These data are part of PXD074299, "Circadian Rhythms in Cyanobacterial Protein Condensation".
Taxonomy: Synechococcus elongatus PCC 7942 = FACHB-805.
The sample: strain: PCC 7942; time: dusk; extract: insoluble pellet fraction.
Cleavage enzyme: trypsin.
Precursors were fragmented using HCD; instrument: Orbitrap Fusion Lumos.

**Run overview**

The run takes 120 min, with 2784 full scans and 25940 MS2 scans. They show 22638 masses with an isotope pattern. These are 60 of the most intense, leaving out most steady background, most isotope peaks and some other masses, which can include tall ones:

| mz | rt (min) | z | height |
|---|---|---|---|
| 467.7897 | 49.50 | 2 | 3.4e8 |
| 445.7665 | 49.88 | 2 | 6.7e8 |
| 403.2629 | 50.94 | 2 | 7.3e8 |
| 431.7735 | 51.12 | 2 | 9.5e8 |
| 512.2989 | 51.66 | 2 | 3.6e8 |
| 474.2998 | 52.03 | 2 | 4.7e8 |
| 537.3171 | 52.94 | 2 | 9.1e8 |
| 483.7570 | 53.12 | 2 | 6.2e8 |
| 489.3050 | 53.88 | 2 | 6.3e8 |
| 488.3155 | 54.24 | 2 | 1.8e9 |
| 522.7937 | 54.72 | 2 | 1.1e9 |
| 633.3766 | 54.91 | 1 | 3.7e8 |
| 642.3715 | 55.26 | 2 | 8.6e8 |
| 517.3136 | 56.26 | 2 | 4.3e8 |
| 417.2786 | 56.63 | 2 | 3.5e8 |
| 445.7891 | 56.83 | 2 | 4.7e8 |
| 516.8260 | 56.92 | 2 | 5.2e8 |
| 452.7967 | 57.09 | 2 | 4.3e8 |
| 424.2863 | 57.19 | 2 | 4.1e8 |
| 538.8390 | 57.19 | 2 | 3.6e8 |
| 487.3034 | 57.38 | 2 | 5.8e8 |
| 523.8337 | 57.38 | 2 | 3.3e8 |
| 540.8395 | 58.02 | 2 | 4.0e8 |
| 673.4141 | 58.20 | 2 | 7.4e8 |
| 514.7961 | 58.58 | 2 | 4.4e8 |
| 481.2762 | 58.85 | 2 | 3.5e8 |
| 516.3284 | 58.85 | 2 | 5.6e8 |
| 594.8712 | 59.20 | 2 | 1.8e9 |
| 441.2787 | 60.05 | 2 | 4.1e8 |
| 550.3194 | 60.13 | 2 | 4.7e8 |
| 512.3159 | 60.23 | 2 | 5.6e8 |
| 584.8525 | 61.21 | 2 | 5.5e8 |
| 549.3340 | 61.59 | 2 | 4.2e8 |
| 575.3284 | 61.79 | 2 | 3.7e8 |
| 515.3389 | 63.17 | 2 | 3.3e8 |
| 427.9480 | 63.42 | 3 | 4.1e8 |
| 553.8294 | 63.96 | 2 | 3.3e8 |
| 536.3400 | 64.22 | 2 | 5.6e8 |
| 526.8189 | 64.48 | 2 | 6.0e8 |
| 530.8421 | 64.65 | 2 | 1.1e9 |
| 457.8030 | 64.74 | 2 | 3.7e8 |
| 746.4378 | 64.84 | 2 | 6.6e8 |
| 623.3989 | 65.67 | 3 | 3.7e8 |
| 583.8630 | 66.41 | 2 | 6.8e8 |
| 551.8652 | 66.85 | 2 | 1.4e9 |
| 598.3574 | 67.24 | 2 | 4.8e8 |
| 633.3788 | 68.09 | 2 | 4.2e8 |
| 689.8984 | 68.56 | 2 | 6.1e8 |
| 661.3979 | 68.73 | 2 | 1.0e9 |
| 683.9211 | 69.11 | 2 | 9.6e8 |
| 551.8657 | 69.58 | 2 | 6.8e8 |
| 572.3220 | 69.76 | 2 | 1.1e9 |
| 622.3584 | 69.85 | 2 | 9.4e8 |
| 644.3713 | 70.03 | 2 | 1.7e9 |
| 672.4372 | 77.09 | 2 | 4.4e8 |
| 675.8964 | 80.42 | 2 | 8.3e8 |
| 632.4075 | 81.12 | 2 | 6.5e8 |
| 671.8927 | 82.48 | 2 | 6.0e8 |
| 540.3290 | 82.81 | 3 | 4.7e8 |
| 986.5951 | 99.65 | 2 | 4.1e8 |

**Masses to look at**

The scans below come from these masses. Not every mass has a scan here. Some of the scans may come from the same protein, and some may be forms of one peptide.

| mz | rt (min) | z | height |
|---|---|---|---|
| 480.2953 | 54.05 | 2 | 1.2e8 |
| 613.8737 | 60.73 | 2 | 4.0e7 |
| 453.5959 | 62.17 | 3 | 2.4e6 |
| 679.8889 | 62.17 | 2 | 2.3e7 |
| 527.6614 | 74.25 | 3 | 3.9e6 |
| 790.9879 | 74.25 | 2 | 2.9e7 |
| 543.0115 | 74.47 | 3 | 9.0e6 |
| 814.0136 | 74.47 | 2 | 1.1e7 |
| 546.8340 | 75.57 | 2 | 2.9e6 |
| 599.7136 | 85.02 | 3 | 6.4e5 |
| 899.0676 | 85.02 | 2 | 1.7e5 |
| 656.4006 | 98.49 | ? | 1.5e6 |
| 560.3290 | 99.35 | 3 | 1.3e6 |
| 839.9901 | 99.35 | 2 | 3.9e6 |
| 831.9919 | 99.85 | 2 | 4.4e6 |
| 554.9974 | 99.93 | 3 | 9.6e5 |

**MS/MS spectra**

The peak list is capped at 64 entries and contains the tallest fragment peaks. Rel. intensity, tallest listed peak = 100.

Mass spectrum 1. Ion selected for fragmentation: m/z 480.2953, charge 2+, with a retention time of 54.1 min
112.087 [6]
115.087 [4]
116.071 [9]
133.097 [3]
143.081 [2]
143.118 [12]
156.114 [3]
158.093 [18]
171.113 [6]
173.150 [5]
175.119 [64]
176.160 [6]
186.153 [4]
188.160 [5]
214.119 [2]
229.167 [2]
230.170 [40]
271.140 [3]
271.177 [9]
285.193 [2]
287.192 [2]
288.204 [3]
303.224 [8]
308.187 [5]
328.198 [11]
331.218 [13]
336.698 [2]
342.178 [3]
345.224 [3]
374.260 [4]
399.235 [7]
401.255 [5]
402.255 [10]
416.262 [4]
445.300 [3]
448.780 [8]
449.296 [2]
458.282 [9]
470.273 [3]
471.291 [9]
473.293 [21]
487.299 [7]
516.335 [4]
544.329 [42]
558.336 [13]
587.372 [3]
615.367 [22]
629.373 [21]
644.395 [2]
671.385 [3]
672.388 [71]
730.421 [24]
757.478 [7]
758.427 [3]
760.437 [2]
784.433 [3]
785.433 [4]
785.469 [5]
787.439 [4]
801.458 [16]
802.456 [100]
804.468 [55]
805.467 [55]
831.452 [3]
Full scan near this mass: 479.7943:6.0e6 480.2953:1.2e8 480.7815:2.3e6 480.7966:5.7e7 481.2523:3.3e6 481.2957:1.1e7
Proposed peptide: [+229.1629]-TAAAAGIR (firm)
Peak annotations:
112.087: imm R-NH3
115.087: internal AA-CO
143.081: internal AA
143.118: internal GI-CO
158.093: y1-NH3
171.113: internal GI
175.119: y1
214.119: internal AAA
230.170: cleaved tag
271.140: internal AAAG
271.177: y2-NH3
288.204: y2
303.224: a1
328.198: y3-NH3
331.218: b1
345.224: y3
374.260: a2
399.235: y4-NH3
402.255: b2
416.262: y4
445.300: a3
470.273: y5-NH3
471.291: parent-H2O++
473.293: b3
487.299: y5
516.335: a4
544.329: b4
558.336: y6
587.372: a5
615.367: b5
629.373: y7
644.395: a6
672.388: b6
757.478: a7
785.469: b7

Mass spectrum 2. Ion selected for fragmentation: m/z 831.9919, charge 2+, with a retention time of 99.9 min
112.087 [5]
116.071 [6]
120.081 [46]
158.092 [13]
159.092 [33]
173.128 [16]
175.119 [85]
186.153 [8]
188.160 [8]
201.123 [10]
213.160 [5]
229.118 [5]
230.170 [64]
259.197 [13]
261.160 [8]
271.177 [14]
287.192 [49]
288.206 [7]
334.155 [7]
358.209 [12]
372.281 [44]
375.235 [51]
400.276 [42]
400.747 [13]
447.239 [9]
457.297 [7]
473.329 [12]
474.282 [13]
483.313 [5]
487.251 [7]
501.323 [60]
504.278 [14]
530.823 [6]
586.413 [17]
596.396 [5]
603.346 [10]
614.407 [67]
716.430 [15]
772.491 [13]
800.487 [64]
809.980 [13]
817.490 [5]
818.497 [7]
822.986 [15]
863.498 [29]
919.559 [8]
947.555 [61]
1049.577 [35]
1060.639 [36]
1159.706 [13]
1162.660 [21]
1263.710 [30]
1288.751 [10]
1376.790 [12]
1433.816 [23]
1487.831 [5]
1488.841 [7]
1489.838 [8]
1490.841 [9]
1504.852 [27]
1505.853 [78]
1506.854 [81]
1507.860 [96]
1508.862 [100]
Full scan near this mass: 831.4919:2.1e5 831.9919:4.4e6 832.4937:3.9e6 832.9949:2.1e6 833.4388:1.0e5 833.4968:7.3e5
Proposed peptide: [+229.1629]-GLTLWFLVESIR (firm)
Peak annotations:
112.087: imm R-NH3
120.081: imm F
158.092: y1-NH3
159.092: imm W
173.128: internal SI-CO
175.119: y1
201.123: internal SI
213.160: internal LV
229.118: internal VE
230.170: cleaved tag
259.197: a1
261.160: internal FL
271.177: y2-NH3
287.192: b1
288.206: y2
334.155: internal WF
358.209: y3-NH3
372.281: a2
375.235: y3
400.276: b2
447.239: internal LWF
473.329: a3
483.313: b3-H2O
487.251: y4-NH3
501.323: b3
504.278: y4
586.413: a4
596.396: b4-H2O
603.346: y5
614.407: b4
716.430: y6
772.491: a5
800.487: b5
822.986: parent-H2O++
863.498: y7
919.559: a6
947.555: b6
1049.577: y8
1060.639: b7
1159.706: b8
1162.660: y9
1263.710: y10
1288.751: b9
1376.790: y11

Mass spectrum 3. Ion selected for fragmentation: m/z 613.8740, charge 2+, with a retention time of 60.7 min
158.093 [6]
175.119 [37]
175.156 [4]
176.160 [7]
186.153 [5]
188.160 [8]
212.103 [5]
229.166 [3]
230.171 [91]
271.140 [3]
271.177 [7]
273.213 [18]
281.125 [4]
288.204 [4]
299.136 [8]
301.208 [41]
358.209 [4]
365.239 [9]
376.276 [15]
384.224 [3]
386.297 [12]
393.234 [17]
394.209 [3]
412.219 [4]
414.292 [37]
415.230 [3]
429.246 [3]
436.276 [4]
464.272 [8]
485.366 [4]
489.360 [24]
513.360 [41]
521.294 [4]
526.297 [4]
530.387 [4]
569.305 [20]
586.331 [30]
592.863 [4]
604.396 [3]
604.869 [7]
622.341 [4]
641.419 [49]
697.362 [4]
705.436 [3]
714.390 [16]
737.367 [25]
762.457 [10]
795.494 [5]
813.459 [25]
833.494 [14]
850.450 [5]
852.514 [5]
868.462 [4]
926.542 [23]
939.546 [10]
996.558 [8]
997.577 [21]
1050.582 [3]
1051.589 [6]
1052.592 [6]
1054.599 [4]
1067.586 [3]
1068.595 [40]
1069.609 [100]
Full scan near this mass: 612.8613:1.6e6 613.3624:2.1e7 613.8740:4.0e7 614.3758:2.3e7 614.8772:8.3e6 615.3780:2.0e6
Proposed peptide: [+229.1629]-AIVQPGGSLR (firm)
Peak annotations:
158.093: y1-NH3
175.119: y1
212.103: internal PGG
230.171: cleaved tag
271.177: y2-NH3
273.213: a1
288.204: y2
299.136: internal PGGS
301.208: b1
358.209: y3-NH3
386.297: a2
412.219: internal PGGSL
414.292: b2
415.230: y4-NH3
485.366: a3
513.360: b3
569.305: y6-NH3
586.331: y6
604.869: parent-H2O++
641.419: b4
697.362: y7-NH3
714.390: y7
795.494: b6
813.459: y8
852.514: b7
926.542: y9
939.546: b8
Probably co-isolated: [+229.1629]-YAGTDIK[+229.1629] (2+, m/z 613.36): y1 376.276, b2 464.272, y2 489.360, b3 521.294, y3 604.396, b4 622.341, y4 705.436, b5 737.367, y5 762.457, y6 833.494, b6 850.450

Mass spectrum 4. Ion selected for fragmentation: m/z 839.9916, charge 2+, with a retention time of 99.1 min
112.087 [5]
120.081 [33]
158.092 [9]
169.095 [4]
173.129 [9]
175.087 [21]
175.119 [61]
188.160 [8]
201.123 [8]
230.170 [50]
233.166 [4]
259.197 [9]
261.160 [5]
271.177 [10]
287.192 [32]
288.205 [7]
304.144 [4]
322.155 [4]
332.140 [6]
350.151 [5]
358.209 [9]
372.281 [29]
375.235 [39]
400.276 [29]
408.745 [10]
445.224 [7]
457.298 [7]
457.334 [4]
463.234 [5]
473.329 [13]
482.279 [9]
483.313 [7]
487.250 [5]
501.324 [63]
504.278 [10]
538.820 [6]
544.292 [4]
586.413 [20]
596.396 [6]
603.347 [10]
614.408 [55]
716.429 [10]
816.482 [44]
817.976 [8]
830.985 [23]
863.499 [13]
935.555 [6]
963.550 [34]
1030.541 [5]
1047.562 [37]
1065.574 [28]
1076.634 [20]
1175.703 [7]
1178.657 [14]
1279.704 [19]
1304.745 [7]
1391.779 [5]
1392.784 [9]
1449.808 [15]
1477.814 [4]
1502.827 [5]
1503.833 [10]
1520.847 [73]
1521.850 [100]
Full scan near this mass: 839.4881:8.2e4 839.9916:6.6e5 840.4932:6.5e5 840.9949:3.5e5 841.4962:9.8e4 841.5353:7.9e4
Relative to scan 2, the neutral mass is about 16.00 Da heavier. The peaks in common include scan 2's b4, y1, y2, y3, y4, y5, y6 and y7. Moved by the same mass: scan 2's b5 to 816.482, b6 to 963.550, b7 to 1076.634, b8 to 1175.703, b9 to 1304.745.
Proposed peptide: [+229.1629]-GLTLW[+15.9949]FLVESIR (good)
Peak annotations:
112.087: imm R-NH3
120.081: imm F
158.092: y1-NH3
173.129: internal SI-CO
175.119: y1
201.123: internal SI
230.170: cleaved tag
233.166: internal FL-CO
259.197: a1
261.160: internal FL
271.177: y2-NH3
287.192: b1
288.205: y2
322.155: internal W[+15.9949]F-CO
350.151: internal W[+15.9949]F
358.209: y3-NH3
372.281: a2
375.235: y3
400.276: b2
463.234: internal LW[+15.9949]F
473.329: a3
483.313: b3-H2O
487.250: y4-NH3
501.324: b3
504.278: y4
586.413: a4
596.396: b4-H2O
603.347: y5
614.408: b4
716.429: y6
816.482: b5
830.985: parent-H2O++
863.499: y7
935.555: a6
963.550: b6
1047.562: y8-H2O
1065.574: y8
1076.634: b7
1175.703: b8
1178.657: y9
1279.704: y10
1304.745: b9
1391.779: b10
1392.784: y11

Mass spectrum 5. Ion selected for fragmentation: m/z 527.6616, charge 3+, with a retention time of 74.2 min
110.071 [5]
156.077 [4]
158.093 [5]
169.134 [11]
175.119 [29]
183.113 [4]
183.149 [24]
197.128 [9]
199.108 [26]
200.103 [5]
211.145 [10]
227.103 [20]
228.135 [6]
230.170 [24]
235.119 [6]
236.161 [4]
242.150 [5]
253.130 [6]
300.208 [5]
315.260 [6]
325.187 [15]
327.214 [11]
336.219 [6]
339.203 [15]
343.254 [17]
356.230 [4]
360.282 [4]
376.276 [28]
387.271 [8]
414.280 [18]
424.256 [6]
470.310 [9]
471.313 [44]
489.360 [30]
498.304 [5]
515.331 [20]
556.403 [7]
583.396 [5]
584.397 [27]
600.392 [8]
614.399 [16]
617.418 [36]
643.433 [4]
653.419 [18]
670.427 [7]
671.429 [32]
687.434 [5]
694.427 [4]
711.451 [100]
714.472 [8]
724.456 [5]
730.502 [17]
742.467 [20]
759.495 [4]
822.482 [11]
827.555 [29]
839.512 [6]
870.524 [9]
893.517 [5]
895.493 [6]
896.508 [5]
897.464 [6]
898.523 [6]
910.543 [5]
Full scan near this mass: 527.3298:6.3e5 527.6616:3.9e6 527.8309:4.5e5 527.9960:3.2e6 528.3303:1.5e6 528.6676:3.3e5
Proposed peptide: [+229.1629]-LQLSAQPVQVLR (firm)
Peak annotations:
158.093: y1-NH3
169.134: internal PV-CO
175.119: y1
197.128: internal PV
200.103: internal AQ
228.135: internal VQ
230.170: cleaved tag
242.150: internal QL
315.260: a1
325.187: internal QPV
343.254: b1
356.230: y6++
387.271: y3
424.256: internal PVQV
471.313: b2
498.304: y4-NH3
515.331: y4
556.403: a3
584.397: b3
614.399: y5
643.433: a4
653.419: b4-H2O
671.429: b4
694.427: y6-NH3
711.451: y6
714.472: a5
724.456: b5-H2O
742.467: b5
822.482: y7-NH3
839.512: y7
870.524: b6
893.517: y8-NH3
910.543: y8

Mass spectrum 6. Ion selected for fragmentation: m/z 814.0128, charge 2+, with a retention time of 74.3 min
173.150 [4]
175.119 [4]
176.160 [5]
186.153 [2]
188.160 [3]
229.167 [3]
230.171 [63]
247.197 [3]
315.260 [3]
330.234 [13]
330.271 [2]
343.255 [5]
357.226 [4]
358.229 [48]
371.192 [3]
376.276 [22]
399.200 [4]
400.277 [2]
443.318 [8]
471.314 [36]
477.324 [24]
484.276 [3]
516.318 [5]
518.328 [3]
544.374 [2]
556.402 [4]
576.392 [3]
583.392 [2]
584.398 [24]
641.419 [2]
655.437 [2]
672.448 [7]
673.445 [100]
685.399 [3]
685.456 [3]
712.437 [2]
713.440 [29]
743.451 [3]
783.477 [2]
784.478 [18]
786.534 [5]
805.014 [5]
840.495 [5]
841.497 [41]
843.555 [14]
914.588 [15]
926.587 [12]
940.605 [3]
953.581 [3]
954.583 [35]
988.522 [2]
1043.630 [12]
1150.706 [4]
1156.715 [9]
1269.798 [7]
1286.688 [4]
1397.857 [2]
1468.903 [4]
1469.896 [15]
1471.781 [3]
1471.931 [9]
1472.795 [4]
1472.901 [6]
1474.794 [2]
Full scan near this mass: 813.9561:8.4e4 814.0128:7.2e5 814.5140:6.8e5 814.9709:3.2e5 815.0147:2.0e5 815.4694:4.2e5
Proposed peptide: [+229.1629]-QLLEAGIPVTK[+229.1629] (firm)
Peak annotations:
230.171: cleaved tag
330.234: a1
358.229: b1
371.192: internal LEAG
376.276: y1
443.318: a2
471.314: b2
477.324: y2
556.402: a3
576.392: y3
584.398: b3
655.437: y4-H2O
673.445: y4
713.440: b4
784.478: b5
786.534: y5
805.014: parent-H2O++
841.497: b6
843.555: y6
914.588: y7
926.587: a7
954.583: b7
1043.630: y8
1150.706: b9
1156.715: y9
1269.798: y10

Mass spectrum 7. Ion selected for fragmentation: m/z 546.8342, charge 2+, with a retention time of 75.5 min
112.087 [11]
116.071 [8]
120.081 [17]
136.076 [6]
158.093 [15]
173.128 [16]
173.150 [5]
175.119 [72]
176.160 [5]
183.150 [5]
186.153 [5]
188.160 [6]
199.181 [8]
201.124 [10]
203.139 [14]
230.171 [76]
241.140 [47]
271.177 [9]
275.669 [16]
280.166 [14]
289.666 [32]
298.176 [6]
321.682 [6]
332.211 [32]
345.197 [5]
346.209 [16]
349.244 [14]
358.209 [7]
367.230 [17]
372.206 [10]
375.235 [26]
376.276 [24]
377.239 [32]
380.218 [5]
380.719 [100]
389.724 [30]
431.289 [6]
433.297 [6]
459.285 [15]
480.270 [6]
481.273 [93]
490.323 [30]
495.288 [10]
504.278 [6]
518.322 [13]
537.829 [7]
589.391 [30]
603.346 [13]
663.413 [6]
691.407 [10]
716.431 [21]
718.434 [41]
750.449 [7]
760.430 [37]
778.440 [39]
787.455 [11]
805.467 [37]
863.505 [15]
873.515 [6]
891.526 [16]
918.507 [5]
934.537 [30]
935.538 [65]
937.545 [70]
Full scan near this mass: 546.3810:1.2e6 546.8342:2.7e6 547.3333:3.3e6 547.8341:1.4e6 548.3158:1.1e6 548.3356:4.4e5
Against scan 2, the neutral mass is about 570.32 Da lighter. The peaks in common include scan 2's y1, y3, y4, y5 and y6. Moved by the same mass: that scan's b6 to 377.239 (b1 here), b7 to 490.323 (b2 here), b8 to 589.391 (b3 here), b9 to 718.434 (b4 here).
Proposed peptide: [+229.1629]-FLVESIR (firm)
Peak annotations:
112.087: imm R-NH3
120.081: imm F
158.093: y1-NH3
175.119: y1
230.171: cleaved tag
271.177: y2-NH3
349.244: a1
358.209: y3-NH3
375.235: y3
377.239: b1
490.323: b2
504.278: y4
537.829: parent-H2O++
589.391: b3
603.346: y5
716.431: y6
718.434: b4
787.455: b5-H2O
805.467: b5

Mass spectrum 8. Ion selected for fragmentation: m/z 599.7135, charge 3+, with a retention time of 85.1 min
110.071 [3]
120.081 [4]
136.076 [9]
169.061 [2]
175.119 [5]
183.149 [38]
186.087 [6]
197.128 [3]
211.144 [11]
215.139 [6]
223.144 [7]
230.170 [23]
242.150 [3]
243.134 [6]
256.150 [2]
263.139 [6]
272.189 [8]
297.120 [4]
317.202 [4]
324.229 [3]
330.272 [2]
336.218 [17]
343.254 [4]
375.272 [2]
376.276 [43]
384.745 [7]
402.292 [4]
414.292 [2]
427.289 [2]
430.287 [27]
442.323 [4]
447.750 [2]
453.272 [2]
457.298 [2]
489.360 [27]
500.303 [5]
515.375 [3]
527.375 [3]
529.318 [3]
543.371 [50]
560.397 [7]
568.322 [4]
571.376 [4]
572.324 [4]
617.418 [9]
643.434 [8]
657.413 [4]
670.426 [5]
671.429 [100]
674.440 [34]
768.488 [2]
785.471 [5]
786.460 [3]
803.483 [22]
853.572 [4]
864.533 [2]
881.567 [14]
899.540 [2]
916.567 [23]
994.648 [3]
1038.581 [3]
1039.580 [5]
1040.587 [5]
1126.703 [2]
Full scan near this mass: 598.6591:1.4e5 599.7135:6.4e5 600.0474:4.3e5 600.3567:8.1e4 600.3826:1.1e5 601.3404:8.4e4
Proposed peptide: [+229.1629]-SILQPILEGQIK[+229.1629] (firm)
Peak annotations:
183.149: internal PI-CO
186.087: internal GQ
211.144: internal PI
215.139: internal LE-CO
230.170: cleaved tag
242.150: internal LQ
243.134: internal LE
317.202: b1
324.229: internal PIL
376.276: y1
402.292: a2
430.287: b2
453.272: internal PILE
489.360: y2
515.375: a3
543.371: b3
617.418: y3
643.434: a4
657.413: y4-NH3
671.429: b4
674.440: y4
768.488: b5
785.471: y5-H2O
786.460: y5-NH3
803.483: y5
853.572: a6
864.533: b6-NH3
881.567: b6
899.540: y6-NH3
916.567: y6
994.648: b7
1126.703: y8

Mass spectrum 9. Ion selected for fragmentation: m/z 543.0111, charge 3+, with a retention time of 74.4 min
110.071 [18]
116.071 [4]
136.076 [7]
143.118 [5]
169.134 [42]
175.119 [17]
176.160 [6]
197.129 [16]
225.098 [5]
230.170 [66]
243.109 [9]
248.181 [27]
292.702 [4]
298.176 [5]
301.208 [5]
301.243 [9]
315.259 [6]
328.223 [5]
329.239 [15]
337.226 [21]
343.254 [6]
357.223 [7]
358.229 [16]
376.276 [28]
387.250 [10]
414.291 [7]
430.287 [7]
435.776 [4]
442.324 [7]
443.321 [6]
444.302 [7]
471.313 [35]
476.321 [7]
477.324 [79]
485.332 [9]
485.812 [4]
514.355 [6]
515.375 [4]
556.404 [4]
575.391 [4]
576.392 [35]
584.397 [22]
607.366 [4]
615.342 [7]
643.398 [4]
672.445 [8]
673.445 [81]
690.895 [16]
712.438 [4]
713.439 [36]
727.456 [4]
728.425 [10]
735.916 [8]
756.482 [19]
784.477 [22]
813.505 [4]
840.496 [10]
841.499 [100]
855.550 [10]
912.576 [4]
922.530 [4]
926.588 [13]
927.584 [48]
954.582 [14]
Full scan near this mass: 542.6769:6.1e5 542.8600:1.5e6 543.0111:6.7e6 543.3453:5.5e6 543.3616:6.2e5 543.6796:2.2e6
The same neutral mass as scan 6, at another charge and at about the same time. Shared peaks include scan 6's b4, b5, b6, b7, y1, y2, y3 and y4.
Proposed peptide: [+229.1629]-QLLEAGIPVTK[+229.1629] (firm)
Peak annotations:
169.134: internal PV-CO
197.129: internal PV
230.170: cleaved tag
298.176: internal PVT
328.223: y4-H2O++
337.226: y4++
358.229: b1
376.276: y1
443.321: a2
471.313: b2
477.324: y2
556.404: a3
576.392: y3
584.397: b3
673.445: y4
713.439: b4
756.482: a5
784.477: b5
813.505: a6
841.499: b6
926.588: a7
954.582: b7

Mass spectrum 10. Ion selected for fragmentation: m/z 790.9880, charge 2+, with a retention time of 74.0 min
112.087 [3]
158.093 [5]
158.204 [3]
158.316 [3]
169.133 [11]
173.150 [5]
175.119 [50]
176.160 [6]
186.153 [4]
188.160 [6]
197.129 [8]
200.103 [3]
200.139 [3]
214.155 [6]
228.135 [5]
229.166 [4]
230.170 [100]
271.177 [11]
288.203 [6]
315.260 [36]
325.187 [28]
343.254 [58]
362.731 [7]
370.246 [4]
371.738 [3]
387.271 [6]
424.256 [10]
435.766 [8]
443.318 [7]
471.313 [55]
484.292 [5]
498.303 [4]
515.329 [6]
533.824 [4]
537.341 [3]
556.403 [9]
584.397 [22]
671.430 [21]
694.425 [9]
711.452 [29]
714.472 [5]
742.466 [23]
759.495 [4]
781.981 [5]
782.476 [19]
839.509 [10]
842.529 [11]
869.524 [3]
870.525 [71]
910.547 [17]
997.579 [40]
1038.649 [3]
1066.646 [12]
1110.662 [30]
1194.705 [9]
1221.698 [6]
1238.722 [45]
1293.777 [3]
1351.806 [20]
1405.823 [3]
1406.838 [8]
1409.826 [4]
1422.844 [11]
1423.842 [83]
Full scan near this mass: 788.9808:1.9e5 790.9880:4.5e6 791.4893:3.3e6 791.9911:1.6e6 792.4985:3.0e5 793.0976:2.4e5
The same neutral mass as scan 5, at another charge and at about the same time. Shared peaks include scan 5's b5, b6, y1, y3, y4, y6, y7 and y8.
Proposed peptide: [+229.1629]-LQLSAQPVQVLR (firm)
Peak annotations:
112.087: imm R-NH3
158.093: y1-NH3
169.133: internal PV-CO
175.119: y1
197.129: internal PV
200.103: internal AQ
200.139: internal VQ-CO
228.135: internal VQ
230.170: cleaved tag
271.177: y2-NH3
288.203: y2
315.260: a1
325.187: internal QPV
343.254: b1
370.246: y3-NH3
387.271: y3
424.256: internal PVQV
443.318: a2
471.313: b2
498.303: y4-NH3
515.329: y4
537.341: internal PVQVL
556.403: a3
584.397: b3
671.430: b4
694.425: y6-NH3
711.452: y6
714.472: a5
742.466: b5
781.981: parent-H2O++
782.476: parent-NH3++
839.509: y7
842.529: a6
870.525: b6
910.547: y8
997.579: y9
1038.649: a8
1066.646: b8
1110.662: y10
1194.705: b9
1221.698: y11-NH3
1238.722: y11
1293.777: b10

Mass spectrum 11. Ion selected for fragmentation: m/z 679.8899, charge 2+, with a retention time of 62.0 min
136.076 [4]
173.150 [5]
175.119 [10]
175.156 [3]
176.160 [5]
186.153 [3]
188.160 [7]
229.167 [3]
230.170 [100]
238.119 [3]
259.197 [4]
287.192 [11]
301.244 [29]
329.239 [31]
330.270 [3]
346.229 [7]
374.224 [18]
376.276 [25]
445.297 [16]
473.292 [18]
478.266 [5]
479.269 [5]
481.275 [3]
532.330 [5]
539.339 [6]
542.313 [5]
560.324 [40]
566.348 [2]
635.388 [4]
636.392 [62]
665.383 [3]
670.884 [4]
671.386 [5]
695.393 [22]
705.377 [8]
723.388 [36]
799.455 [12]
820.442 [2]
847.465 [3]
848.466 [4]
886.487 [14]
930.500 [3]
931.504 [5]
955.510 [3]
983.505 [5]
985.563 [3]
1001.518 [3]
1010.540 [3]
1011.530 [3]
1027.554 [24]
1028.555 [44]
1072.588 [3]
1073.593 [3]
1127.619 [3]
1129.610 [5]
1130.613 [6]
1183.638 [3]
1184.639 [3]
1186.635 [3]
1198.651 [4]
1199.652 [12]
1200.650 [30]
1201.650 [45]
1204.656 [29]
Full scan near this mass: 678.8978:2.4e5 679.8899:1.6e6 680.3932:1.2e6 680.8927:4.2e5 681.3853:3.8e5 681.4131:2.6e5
Proposed peptide: [+229.1629]-GSVSYPYK[+229.1629] (firm)
Peak annotations:
136.076: imm Y
230.170: cleaved tag
259.197: a1
287.192: b1
346.229: a2
374.224: b2
376.276: y1
445.297: a3
473.292: b3
532.330: a4
539.339: y2
542.313: b4-H2O
560.324: b4
636.392: y3
670.884: parent-H2O++
671.386: parent-H2O++ M+1
695.393: a5
705.377: b5-H2O
723.388: b5
799.455: y4
820.442: b6
886.487: y5
955.510: a7
983.505: b7
985.563: y6
1072.588: y7
1073.593: y7 M+1

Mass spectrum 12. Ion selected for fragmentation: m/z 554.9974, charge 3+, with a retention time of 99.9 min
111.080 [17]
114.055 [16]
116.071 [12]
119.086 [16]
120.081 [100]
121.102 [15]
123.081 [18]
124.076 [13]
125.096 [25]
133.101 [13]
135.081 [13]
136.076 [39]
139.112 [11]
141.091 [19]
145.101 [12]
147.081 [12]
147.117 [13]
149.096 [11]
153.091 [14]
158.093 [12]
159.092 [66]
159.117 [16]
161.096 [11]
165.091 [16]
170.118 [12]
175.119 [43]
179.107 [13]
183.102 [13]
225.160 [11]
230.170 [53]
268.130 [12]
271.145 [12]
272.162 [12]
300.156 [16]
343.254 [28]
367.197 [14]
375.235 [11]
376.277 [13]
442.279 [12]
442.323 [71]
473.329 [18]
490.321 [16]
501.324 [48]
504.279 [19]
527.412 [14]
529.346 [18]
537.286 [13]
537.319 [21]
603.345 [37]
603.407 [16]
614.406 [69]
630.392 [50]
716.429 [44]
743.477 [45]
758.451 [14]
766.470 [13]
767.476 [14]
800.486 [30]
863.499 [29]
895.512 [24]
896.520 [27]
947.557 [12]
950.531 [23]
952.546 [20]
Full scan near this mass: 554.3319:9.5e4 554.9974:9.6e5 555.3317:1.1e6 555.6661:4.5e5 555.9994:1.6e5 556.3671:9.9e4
The same neutral mass as scan 2, in a different charge state and at about the same time. Shared peaks include scan 2's b5, b6, y1, y3, y4, y5, y6 and y7.
Proposed peptide: [+229.1629]-GLTLWFLVESIR (firm)
Peak annotations:
120.081: imm F
158.093: y1-NH3
159.092: imm W
175.119: y1
230.170: cleaved tag
375.235: y3
473.329: a3
501.324: b3
504.279: y4
603.345: y5
614.406: b4
716.429: y6
800.486: b5
863.499: y7
947.557: b6

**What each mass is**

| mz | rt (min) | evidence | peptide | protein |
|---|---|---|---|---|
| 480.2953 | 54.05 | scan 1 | [+229.1629]-TAAAAGIR | purH |
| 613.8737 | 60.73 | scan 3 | [+229.1629]-AIVQPGGSLR | purH |
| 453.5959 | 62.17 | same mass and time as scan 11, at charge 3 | [+229.1629]-GSVSYPYK[+229.1629] | cmpA |
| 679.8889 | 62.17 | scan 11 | [+229.1629]-GSVSYPYK[+229.1629] | cmpA |
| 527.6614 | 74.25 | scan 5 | [+229.1629]-LQLSAQPVQVLR | purH |
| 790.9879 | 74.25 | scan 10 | [+229.1629]-LQLSAQPVQVLR | purH |
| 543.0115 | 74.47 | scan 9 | [+229.1629]-QLLEAGIPVTK[+229.1629] | purH |
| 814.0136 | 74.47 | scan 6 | [+229.1629]-QLLEAGIPVTK[+229.1629] | purH |
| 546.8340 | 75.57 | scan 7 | [+229.1629]-FLVESIR | cmpA |
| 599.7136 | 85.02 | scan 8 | [+229.1629]-SILQPILEGQIK[+229.1629] | cmpA |
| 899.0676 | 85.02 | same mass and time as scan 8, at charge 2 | [+229.1629]-SILQPILEGQIK[+229.1629] | cmpA |
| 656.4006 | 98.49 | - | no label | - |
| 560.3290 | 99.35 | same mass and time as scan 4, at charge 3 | [+229.1629]-GLTLW[+15.9949]FLVESIR | cmpA |
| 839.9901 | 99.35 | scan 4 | [+229.1629]-GLTLW[+15.9949]FLVESIR | cmpA |
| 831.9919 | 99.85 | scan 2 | [+229.1629]-GLTLWFLVESIR | cmpA |
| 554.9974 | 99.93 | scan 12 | [+229.1629]-GLTLWFLVESIR | cmpA |

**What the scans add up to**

- Scans 1, 3, 5, 6, 9 and 10: 4 peptides of Bifunctional purine biosynthesis protein PurH (purH, Q31R91). These scans cover residues 39-49, 203-214 and 471-488 of its 513 residues.
- Scans 2, 4, 7, 8, 11 and 12: 4 peptides of Bicarbonate-binding protein CmpA (cmpA, P39660). These scans cover residues 322-333 and 356-375 of its 450 residues.